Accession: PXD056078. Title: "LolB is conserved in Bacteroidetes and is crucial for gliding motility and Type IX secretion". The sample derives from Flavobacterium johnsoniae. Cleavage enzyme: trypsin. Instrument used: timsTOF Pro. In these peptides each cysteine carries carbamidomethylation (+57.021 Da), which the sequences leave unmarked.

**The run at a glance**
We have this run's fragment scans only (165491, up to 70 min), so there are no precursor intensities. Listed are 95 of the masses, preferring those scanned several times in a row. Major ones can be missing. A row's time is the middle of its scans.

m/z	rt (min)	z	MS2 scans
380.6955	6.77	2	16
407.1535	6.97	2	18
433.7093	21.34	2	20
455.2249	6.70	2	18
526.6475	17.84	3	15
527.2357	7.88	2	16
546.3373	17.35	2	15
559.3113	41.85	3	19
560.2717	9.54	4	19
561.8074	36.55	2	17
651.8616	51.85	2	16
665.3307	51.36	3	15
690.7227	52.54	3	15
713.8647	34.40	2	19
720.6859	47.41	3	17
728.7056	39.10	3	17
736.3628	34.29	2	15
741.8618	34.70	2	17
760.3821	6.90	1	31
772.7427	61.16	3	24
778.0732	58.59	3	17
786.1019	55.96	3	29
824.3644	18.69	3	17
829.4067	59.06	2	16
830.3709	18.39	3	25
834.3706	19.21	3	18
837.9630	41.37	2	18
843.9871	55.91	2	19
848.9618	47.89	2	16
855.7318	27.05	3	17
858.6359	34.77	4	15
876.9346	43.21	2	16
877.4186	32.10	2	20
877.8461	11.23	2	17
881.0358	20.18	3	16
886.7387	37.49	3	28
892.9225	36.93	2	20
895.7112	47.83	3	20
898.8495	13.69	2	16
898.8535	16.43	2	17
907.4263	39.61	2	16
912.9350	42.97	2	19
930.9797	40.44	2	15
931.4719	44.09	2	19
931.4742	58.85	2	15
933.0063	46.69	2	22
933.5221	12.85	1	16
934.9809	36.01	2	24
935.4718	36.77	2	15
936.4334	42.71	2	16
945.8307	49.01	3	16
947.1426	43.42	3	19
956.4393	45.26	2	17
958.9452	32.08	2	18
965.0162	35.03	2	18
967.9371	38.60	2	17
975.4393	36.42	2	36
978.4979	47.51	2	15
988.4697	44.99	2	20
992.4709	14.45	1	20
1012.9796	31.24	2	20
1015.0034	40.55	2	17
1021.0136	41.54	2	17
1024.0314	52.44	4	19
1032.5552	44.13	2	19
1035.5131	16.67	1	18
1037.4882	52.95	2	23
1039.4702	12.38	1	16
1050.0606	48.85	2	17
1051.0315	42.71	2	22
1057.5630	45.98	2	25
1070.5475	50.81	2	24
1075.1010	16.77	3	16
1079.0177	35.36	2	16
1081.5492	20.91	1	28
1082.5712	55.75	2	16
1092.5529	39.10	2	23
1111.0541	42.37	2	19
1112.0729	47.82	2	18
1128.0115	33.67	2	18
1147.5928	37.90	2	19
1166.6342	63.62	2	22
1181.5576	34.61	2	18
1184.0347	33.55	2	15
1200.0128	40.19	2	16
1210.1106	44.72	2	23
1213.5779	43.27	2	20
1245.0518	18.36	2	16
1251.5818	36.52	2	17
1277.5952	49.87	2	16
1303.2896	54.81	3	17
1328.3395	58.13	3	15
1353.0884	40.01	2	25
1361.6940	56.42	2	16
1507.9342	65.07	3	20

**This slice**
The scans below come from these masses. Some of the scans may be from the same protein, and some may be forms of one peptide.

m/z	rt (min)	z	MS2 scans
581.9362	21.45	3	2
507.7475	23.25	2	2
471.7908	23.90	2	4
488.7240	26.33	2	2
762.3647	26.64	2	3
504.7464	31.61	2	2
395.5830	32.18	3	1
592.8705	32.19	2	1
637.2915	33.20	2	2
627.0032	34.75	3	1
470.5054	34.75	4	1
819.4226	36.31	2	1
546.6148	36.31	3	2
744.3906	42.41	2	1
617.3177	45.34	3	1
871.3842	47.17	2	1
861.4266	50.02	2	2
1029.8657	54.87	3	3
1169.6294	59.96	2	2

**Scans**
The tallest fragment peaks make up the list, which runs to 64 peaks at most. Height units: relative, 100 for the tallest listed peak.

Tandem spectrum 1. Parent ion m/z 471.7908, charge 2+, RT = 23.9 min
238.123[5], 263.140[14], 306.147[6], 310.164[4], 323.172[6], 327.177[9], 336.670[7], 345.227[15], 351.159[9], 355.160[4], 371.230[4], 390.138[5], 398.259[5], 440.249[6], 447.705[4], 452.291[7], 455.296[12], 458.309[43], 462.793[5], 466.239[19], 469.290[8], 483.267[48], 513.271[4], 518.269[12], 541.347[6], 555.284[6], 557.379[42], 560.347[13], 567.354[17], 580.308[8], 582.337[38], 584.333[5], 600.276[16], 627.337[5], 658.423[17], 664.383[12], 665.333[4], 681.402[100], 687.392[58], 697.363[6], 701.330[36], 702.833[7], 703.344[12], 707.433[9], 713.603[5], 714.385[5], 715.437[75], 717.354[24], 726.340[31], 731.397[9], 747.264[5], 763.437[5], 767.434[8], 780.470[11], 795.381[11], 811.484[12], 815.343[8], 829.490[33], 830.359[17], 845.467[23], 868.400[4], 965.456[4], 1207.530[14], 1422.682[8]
Best candidate: LNGTVIVAR (prob. 99%)
Marked peaks: 345.23 = y3+, 371.23 = int(GTVI), 458.31 = y4+, 462.79 = precursor-H2O++, 557.38 = y5+, 658.42 = y6+, 715.44 = y7+, 811.48 = y8-H2O+, 829.49 = y8+

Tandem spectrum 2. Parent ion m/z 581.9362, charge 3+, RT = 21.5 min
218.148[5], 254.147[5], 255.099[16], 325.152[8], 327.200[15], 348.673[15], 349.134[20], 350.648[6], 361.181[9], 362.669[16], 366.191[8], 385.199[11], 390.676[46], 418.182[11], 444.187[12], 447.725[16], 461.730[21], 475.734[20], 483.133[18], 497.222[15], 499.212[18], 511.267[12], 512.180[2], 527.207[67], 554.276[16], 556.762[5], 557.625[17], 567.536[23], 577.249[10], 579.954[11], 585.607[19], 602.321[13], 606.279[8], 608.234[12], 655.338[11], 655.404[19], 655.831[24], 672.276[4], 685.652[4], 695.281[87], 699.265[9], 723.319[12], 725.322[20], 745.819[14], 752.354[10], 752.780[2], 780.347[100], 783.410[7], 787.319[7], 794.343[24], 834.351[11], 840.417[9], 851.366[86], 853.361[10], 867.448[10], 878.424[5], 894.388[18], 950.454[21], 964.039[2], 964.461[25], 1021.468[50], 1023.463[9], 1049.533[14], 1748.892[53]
Best candidate: HAASCPVGLGVSCSADR (prob. 99%)
Marked peaks: 255.10 = b5-H2O++, 327.20 = int(VGLG), 361.18 = y3+, 390.68 = b8++, 475.73 = b10++, 499.21 = a5+, 527.21 = b5+, 608.23 = y5+, 695.28 = y6+, 723.32 = b7+, 752.35 = a8+, 780.35 = b8+, 794.34 = y7+, 834.35 = y8-NH3+, 851.37 = y8+, 950.45 = b10+, 964.46 = y9+, 1021.47 = y10+, 1049.53 = b11+

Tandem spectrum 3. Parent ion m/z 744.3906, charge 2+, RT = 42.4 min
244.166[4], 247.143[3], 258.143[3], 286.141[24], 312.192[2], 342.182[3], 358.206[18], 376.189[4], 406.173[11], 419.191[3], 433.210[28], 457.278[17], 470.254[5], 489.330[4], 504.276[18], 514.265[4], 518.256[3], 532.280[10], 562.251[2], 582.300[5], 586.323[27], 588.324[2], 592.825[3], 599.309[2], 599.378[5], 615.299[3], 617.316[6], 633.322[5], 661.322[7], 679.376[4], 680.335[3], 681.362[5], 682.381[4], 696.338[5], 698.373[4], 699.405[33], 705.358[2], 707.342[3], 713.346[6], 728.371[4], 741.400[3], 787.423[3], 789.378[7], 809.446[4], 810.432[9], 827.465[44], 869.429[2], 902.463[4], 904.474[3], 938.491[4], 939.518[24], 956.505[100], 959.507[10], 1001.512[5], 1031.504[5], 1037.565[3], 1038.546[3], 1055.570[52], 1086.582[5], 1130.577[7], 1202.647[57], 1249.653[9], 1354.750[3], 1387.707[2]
Best candidate: DGIFVEQLEVNPK (prob. 99%)
Marked peaks: 244.17 = y2+, 247.14 = int(FV), 258.14 = a3+, 286.14 = b3+, 358.21 = y3+, 376.19 = int(FVE), 433.21 = b4+, 457.28 = y4+, 514.27 = b5-H2O+, 532.28 = b5+, 586.32 = y5+, 592.83 = y10-H2O++, 633.32 = a6+, 661.32 = b6+, 682.38 = y6-NH3+, 699.41 = y6+, 789.38 = b7+, 809.45 = y7-H2O+, 810.43 = y7-NH3+, 827.47 = y7+, 902.46 = b8+, 938.49 = y8-H2O+, 956.51 = y8+, 1031.50 = b9+, 1037.57 = y9-H2O+, 1038.55 = y9-NH3+, 1055.57 = y9+, 1130.58 = b10+, 1202.65 = y10+, 1354.75 = y12-H2O+

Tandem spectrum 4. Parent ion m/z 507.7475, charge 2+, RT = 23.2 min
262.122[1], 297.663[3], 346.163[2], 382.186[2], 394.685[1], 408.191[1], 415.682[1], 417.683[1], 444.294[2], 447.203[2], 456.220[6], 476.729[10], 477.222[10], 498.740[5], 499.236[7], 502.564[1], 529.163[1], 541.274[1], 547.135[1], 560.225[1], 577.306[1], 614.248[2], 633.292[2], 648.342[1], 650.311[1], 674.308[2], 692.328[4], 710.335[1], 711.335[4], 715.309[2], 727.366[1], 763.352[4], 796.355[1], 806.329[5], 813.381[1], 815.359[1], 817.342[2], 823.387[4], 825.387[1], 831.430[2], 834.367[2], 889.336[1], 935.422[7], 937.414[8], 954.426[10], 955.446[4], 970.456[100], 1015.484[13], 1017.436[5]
Best candidate: no peptide assigned

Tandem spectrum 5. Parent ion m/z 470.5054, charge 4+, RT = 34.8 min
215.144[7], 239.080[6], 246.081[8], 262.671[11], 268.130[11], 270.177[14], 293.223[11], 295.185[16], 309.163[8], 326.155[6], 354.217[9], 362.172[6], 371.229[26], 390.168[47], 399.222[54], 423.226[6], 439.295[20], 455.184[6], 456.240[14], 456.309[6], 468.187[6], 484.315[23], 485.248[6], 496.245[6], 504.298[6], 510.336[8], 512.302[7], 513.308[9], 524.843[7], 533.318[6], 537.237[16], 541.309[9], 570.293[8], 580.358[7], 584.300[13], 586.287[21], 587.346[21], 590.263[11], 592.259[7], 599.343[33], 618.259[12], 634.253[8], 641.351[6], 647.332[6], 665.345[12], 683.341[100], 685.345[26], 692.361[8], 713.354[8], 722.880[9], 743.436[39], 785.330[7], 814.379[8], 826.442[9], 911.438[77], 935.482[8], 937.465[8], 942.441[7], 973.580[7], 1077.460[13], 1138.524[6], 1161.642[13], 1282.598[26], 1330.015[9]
Best candidate: IKELLDAGKPMPEYFK (prob. 99%)
Marked peaks: 326.16 = int(PMP), 371.23 = b3+, 390.17 = int(PEY), 484.32 = b4+, 533.32 = b10++, 537.24 = int(PEYF), 584.30 = y10++, 586.29 = y4+, 618.26 = int(PMPEY), 683.34 = y5+, 814.38 = y6+, 911.44 = y7+, 1282.60 = y11+

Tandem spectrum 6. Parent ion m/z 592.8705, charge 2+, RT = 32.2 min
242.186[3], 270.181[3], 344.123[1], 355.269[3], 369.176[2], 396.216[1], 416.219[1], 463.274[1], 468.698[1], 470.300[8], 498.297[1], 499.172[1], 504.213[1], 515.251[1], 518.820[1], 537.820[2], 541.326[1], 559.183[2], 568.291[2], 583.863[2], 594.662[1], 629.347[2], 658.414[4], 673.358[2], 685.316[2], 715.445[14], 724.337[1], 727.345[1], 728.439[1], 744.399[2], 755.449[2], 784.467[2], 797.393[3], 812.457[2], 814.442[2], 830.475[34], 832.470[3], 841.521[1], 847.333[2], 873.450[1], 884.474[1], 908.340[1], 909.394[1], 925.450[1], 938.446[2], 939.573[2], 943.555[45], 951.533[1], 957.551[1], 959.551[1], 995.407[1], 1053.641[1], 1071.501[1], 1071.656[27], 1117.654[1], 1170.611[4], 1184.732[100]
Relative to scan 1, the neutral mass is about 242.16 Da heavier. Shared peaks include scan 1's y6+ and y7+. Shifted by that mass: scan 1's y8+ to 1071.66 (y10+ here).
Best candidate: LKLN(+0.98)GTVIVAR (prob. 99%)
Marked peaks: 242.19 = b2+, 355.27 = b3+, 463.27 = y9-H2O++, 470.30 = b4+, 583.86 = precursor-H2O++, 658.41 = y6+, 715.45 = y7+, 812.46 = y8-H2O+, 830.48 = y8+, 939.57 = b9+, 943.56 = y9+, 1053.64 = y10-H2O+, 1071.66 = y10+, 1184.73 = precursor+

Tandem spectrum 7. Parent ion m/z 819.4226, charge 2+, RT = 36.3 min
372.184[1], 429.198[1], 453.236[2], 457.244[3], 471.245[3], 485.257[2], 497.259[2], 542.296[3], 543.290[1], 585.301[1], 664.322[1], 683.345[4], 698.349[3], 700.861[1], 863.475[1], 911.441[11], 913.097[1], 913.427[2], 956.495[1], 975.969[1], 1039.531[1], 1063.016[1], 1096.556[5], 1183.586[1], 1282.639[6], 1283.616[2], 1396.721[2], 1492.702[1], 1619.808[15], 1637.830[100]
Best candidate: ELLDAGKPMPEYFK (prob. 99%)
Marked peaks: 453.24 = b4-H2O+, 457.24 = y3+, 471.25 = b4+, 664.32 = b12-NH3++, 683.35 = y5+, 698.35 = y12++, 911.44 = y7+, 1039.53 = y8+, 1096.56 = y9+, 1282.64 = y11+, 1637.83 = precursor+

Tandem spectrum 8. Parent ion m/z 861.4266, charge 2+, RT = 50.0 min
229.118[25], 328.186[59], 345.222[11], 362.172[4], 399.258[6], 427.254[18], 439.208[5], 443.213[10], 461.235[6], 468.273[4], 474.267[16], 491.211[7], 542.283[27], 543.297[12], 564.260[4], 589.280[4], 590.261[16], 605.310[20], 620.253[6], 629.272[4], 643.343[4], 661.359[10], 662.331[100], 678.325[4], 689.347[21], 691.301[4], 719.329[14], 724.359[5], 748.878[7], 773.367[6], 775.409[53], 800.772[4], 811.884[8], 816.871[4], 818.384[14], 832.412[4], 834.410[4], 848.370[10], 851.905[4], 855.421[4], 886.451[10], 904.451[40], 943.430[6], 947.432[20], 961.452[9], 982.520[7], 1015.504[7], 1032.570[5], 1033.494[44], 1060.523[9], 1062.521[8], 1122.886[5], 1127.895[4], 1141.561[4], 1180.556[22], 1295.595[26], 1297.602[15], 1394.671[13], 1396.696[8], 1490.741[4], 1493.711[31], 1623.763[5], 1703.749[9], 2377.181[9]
Best candidate: VEVVDFEELGMEAVR (prob. 99%)
Marked peaks: 229.12 = b2+, 328.19 = b3+, 345.22 = y3+, 362.17 = int(VDF), 399.26 = a4+, 427.25 = b4+, 443.21 = int(EVVD), 461.24 = int(VVDF), 474.27 = y4+, 491.21 = int(VDFE), 542.28 = b5+, 605.31 = y5+, 662.33 = y6+, 689.35 = b6+, 775.41 = y7+, 811.88 = y14++, 818.38 = b7+, 886.45 = y8-H2O+, 904.45 = y8+, 947.43 = b8+, 1015.50 = y9-H2O+, 1033.49 = y9+, 1060.52 = b9+, 1180.56 = y10+, 1295.60 = y11+, 1394.67 = y12+, 1493.71 = y13+

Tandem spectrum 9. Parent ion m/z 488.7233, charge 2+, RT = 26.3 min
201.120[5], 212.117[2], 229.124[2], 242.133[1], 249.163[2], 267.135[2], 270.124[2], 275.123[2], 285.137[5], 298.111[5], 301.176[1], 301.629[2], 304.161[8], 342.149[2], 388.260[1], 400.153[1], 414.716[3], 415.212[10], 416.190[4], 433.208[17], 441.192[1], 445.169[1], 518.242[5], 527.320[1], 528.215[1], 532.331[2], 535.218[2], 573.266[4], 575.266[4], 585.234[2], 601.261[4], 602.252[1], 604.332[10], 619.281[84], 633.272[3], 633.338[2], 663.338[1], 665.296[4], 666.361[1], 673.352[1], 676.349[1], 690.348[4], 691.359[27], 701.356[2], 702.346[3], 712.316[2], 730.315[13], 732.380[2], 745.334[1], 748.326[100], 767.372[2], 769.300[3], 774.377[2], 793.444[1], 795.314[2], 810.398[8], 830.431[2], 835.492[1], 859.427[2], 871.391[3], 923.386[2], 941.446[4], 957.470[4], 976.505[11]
Best candidate: DLEWEER (prob. 99%)
Marked peaks: 201.12 = a2+, 301.63 = y4-NH3++, 304.16 = y2+, 433.21 = y3+, 445.17 = int(EWE), 601.26 = y4-H2O+, 602.25 = y4-NH3+, 619.28 = y4+, 730.32 = y5-H2O+, 748.33 = y5+

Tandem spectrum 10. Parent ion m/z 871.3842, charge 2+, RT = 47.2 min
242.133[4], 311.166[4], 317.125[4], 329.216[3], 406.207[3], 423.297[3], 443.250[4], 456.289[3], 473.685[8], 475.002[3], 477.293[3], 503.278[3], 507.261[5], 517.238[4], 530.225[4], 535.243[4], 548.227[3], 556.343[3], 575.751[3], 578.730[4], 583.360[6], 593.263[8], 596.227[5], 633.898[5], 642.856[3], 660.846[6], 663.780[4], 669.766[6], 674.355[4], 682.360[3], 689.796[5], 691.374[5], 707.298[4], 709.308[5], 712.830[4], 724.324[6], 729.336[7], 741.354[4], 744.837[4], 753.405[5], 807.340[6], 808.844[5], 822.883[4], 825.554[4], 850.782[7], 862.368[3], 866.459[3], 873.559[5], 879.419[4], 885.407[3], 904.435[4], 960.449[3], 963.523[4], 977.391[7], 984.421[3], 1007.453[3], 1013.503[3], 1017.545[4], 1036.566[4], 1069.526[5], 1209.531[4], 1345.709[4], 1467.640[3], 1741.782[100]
Best candidate: unknown

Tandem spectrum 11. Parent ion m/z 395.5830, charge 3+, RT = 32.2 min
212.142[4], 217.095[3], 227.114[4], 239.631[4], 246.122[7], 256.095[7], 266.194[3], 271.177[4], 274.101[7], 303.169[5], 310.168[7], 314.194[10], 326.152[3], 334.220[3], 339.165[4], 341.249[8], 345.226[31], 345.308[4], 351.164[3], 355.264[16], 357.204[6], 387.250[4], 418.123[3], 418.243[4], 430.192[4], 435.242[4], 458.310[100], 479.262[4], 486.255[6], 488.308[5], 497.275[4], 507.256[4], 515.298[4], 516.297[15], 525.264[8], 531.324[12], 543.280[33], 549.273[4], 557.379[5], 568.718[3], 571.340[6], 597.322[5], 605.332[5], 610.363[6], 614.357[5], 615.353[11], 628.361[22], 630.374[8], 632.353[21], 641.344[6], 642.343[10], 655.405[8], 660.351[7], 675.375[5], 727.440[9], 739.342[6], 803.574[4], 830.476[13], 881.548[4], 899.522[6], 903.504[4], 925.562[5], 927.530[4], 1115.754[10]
Compared with scan 1, the neutral mass is about 242.16 Da heavier. Recurring here: that scan's y3+, y4+ and y5+.
Best candidate: LKLN(+0.98)GTVIVAR (prob. 65%)
Marked peaks: 345.23 = y3+, 458.31 = y4+, 557.38 = y5+, 610.36 = b6-H2O+, 727.44 = b7+, 830.48 = y8+

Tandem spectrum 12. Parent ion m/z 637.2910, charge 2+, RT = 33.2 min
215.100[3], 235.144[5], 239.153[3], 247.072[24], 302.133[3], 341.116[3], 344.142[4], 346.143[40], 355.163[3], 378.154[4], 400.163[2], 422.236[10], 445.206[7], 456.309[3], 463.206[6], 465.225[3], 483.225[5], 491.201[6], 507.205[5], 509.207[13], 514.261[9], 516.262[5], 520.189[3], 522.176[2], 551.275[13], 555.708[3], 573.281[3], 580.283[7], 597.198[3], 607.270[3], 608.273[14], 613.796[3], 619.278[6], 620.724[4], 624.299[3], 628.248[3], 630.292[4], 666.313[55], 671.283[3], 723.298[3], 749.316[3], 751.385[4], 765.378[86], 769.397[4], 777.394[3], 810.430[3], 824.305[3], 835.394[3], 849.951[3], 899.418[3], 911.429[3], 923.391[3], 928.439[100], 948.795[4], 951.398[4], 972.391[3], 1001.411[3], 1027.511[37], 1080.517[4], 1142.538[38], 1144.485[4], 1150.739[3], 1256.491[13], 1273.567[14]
Best candidate: MDVYVDEFQK (prob. 99%)
Marked peaks: 247.07 = b2+, 346.14 = b3+, 422.24 = y3+, 491.20 = b4-H2O+, 507.21 = int(YVDE), 509.21 = b4+, 514.26 = y8++, 551.28 = y4+, 580.28 = a5+, 608.27 = b5+, 666.31 = y5+, 723.30 = b6+, 765.38 = y6+, 911.43 = y7-NH3+, 928.44 = y7+, 1027.51 = y8+, 1142.54 = y9+

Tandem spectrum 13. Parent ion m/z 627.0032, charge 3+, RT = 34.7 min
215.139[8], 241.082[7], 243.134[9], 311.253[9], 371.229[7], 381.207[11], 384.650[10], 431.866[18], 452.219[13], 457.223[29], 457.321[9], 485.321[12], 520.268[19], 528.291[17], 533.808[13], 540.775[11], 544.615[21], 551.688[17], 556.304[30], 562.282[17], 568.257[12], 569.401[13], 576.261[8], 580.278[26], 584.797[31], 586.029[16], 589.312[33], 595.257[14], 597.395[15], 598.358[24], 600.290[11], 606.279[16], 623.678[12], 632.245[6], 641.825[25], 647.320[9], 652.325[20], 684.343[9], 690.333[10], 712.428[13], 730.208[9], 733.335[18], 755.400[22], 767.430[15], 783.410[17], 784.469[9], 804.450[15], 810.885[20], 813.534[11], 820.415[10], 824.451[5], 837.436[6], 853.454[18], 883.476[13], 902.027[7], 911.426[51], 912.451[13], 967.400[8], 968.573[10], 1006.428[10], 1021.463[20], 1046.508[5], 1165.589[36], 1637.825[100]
Best candidate: IKELLDAGKPMPEYFK (prob. 90%)
Marked peaks: 371.23 = b3+, 520.27 = y8++, 569.40 = a5+, 589.31 = y15+++, 597.40 = b5+, 712.43 = b6+, 883.48 = y15++, 911.43 = y7+, 968.57 = b9+, 1637.83 = y14+

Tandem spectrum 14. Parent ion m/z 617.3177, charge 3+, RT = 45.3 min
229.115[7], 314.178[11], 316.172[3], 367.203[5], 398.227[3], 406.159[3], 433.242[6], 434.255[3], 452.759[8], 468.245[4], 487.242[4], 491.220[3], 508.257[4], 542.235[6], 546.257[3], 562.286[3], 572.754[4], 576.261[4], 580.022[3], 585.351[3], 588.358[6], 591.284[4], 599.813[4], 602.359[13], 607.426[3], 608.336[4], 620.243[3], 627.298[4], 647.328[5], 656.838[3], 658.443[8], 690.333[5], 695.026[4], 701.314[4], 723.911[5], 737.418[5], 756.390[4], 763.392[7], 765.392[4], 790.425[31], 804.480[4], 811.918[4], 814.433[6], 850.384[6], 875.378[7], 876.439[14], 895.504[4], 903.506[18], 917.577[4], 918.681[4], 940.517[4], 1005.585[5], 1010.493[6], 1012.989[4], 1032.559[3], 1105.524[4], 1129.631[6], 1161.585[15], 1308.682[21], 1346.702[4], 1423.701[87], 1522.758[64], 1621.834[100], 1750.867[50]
Relative to scan 8, the neutral mass is about 128.09 Da heavier. Recurring here: that scan's b2+. Shifted by that mass: scan 8's y4+ to 602.36 (y5+ here), y6+ to 790.43 (y7+ here), y7+ to 903.51 (y8+ here), y8+ to 1032.56 (y9+ here), y9+ to 1161.59 (y10+ here).
Best candidate: VEVVDFEELGMEAVRK (prob. 99%)
Marked peaks: 229.12 = b2+, 367.20 = y6++, 406.16 = int(FEE), 508.26 = y9-NH3++, 602.36 = y5+, 790.43 = y7+, 903.51 = y8+, 1032.56 = y9+, 1161.59 = y10+, 1308.68 = y11+, 1423.70 = y12+, 1522.76 = y13+, 1621.83 = y14+, 1750.87 = y15+

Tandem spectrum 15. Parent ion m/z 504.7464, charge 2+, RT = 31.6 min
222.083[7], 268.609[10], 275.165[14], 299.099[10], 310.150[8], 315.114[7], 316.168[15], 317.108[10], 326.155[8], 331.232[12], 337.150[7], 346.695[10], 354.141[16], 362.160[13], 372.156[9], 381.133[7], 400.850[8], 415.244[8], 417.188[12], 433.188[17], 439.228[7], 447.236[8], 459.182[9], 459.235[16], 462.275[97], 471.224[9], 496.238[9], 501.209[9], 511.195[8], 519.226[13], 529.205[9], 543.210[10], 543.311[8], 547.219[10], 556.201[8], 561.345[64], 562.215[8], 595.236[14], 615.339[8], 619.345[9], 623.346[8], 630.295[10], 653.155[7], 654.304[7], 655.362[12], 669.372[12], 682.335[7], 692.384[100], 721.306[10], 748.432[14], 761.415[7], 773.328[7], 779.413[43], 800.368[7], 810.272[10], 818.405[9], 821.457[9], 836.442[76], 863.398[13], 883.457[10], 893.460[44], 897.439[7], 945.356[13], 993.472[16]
Best candidate: N(+0.98)GGSMVMLAK (prob. 99%)
Marked peaks: 299.10 = b4-H2O+, 316.17 = int(MLA), 317.11 = b4+, 331.23 = y3+, 346.70 = y6++, 362.16 = int(MVM), 447.24 = y9++, 462.28 = y4+, 496.24 = precursor-NH3++, 519.23 = a6+, 529.21 = b6-H2O+, 547.22 = b6+, 561.35 = y5+, 692.38 = y6+, 761.42 = y7-H2O+, 773.33 = b8-H2O+, 779.41 = y7+, 836.44 = y8+, 893.46 = y9+

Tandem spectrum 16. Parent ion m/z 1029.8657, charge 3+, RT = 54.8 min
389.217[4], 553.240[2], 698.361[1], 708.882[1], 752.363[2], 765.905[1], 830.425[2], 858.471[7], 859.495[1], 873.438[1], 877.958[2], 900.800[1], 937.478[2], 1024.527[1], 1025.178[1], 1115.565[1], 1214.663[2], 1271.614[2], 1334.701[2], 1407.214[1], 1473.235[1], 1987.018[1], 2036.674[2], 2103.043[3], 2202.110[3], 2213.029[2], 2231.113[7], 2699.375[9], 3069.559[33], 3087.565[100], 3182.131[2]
Best candidate: QFLPETAPHLEAPVEVDLDQPMADILAK (prob. 60%)
Marked peaks: 389.22 = b3+, 698.36 = b6-H2O+, 765.91 = b14++, 830.43 = b15++, 858.47 = y8+, 937.48 = b17++, 1115.57 = b20++, 1214.66 = y11+, 1334.70 = b12+, 1987.02 = b18+, 2699.38 = y25+

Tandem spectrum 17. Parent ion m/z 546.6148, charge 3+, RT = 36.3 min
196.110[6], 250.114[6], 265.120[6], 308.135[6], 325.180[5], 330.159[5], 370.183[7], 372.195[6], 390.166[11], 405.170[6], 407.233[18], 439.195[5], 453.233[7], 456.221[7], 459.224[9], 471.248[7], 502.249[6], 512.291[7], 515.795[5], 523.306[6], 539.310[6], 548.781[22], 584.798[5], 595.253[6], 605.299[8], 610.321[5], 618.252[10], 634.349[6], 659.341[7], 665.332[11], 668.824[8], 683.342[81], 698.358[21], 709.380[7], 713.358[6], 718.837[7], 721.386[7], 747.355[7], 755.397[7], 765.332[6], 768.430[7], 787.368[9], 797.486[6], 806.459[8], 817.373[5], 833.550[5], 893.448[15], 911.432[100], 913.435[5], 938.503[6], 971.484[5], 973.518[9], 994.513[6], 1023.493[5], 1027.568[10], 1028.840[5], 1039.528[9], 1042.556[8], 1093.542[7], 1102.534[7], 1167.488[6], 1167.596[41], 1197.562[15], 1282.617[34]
Same neutral mass as scan 7, in a different charge state and at about the same time. Shared peaks include scan 7's b4+, y5+, y7+, y8+, y11+ and y12++.
Best candidate: ELLDAGKPMPEYFK (prob. 99%)
Marked peaks: 390.17 = int(PEY), 453.23 = b4-H2O+, 456.22 = y7++, 471.25 = b4+, 548.78 = y9++, 665.33 = y5-H2O+, 683.34 = y5+, 698.36 = y12++, 709.38 = b7-H2O+, 765.33 = int(PMPEYF), 911.43 = y7+, 1039.53 = y8+, 1167.60 = y10+, 1282.62 = y11+

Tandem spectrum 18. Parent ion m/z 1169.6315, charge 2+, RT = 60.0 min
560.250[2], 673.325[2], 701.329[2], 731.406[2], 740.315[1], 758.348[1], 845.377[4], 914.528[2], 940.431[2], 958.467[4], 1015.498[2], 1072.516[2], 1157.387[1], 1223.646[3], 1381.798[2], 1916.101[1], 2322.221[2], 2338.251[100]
Best candidate: YGGFYLGSIGGPAAILAQDNILK (prob. 90%)
Marked peaks: 701.33 = b6+, 758.35 = b7+, 845.38 = b8+, 914.53 = y8+, 958.47 = b9+, 1015.50 = b10+, 1072.52 = b11+, 2338.25 = precursor+

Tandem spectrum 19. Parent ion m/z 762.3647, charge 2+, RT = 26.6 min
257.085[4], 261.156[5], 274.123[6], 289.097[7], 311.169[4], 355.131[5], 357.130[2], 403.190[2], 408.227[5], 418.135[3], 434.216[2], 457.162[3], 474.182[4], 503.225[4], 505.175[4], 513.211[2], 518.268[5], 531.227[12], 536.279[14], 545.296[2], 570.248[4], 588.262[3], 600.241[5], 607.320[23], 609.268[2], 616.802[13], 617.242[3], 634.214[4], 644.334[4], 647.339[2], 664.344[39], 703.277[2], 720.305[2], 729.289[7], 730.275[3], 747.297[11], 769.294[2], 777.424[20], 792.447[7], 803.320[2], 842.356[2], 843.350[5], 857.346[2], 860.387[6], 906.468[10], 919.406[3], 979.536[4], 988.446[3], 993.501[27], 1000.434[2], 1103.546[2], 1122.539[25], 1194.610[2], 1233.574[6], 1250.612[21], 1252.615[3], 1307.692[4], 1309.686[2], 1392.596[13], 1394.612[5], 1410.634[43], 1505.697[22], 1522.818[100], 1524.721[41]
Best candidate: ICQESEIGAQFGGK (prob. 99%)
Marked peaks: 261.16 = y3+, 274.12 = b2+, 289.10 = int(CQ), 408.23 = y4+, 474.18 = int(QESE), 503.23 = a4+, 505.18 = int(CQES), 513.21 = b4-H2O+, 531.23 = b4+, 536.28 = y5+, 600.24 = b5-H2O+, 607.32 = y6+, 616.80 = y12-H2O++, 664.34 = y7+, 729.29 = b6-H2O+, 730.28 = b6-NH3+, 747.30 = b6+, 777.42 = y8+, 843.35 = b7-NH3+, 860.39 = b7+, 906.47 = y9+, 988.45 = b9+, 993.50 = y10+, 1122.54 = y11+, 1233.57 = y12-NH3+, 1250.61 = y12+, 1410.63 = y13+

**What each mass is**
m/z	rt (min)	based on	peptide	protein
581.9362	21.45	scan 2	HAASCPVGLGVSCSADR	Fumarate hydratase class I (A5FLK6)
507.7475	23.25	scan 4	unlabelled	-
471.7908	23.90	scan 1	LNGTVIVAR	Fumarate hydratase class I (A5FLK6)
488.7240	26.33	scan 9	DLEWEER	Fumarate hydratase class I (A5FLK6)
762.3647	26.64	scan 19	ICQESEIGAQFGGK	Fumarate hydratase class I (A5FLK6)
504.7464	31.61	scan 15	N(+0.98)GGSMVMLAK	Fumarate hydratase class I (A5FLK6)
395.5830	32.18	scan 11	LKLN(+0.98)GTVIVAR (uncertain)	Fumarate hydratase class I (A5FLK6), if the peptide is right
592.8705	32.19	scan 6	LKLN(+0.98)GTVIVAR	Fumarate hydratase class I (A5FLK6)
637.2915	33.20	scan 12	MDVYVDEFQK	Fumarate hydratase class I (A5FLK6)
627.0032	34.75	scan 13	IKELLDAGKPMPEYFK	Fumarate hydratase class I (A5FLK6)
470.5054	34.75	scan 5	IKELLDAGKPMPEYFK	Fumarate hydratase class I (A5FLK6)
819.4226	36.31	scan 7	ELLDAGKPMPEYFK	Fumarate hydratase class I (A5FLK6)
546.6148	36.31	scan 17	ELLDAGKPMPEYFK	Fumarate hydratase class I (A5FLK6)
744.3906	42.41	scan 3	DGIFVEQLEVNPK	Fumarate hydratase class I (A5FLK6)
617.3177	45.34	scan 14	VEVVDFEELGMEAVRK	Fumarate hydratase class I (A5FLK6)
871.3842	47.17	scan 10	unlabelled	-
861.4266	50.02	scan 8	VEVVDFEELGMEAVR	Fumarate hydratase class I (A5FLK6)
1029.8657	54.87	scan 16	QFLPETAPHLEAPVEVDLDQPMADILAK (uncertain)	Fumarate hydratase class I (A5FLK6), if the peptide is right
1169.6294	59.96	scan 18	YGGFYLGSIGGPAAILAQDNILK	Fumarate hydratase class I (A5FLK6)

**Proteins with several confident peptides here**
- Scans 1, 2, 3, 5, 6, 7, 8, 9, 12, 13, 14, 15, 17, 18 and 19: 13 peptides of Fumarate hydratase class I (Fjoh_0881, A5FLK6). These scans cover residues 267-273, 277-290, 304-320, 329-341, 379-389, 396-411, 440-459 and 473-511 of its 534 residues. Scans 11 and 16 may belong here too.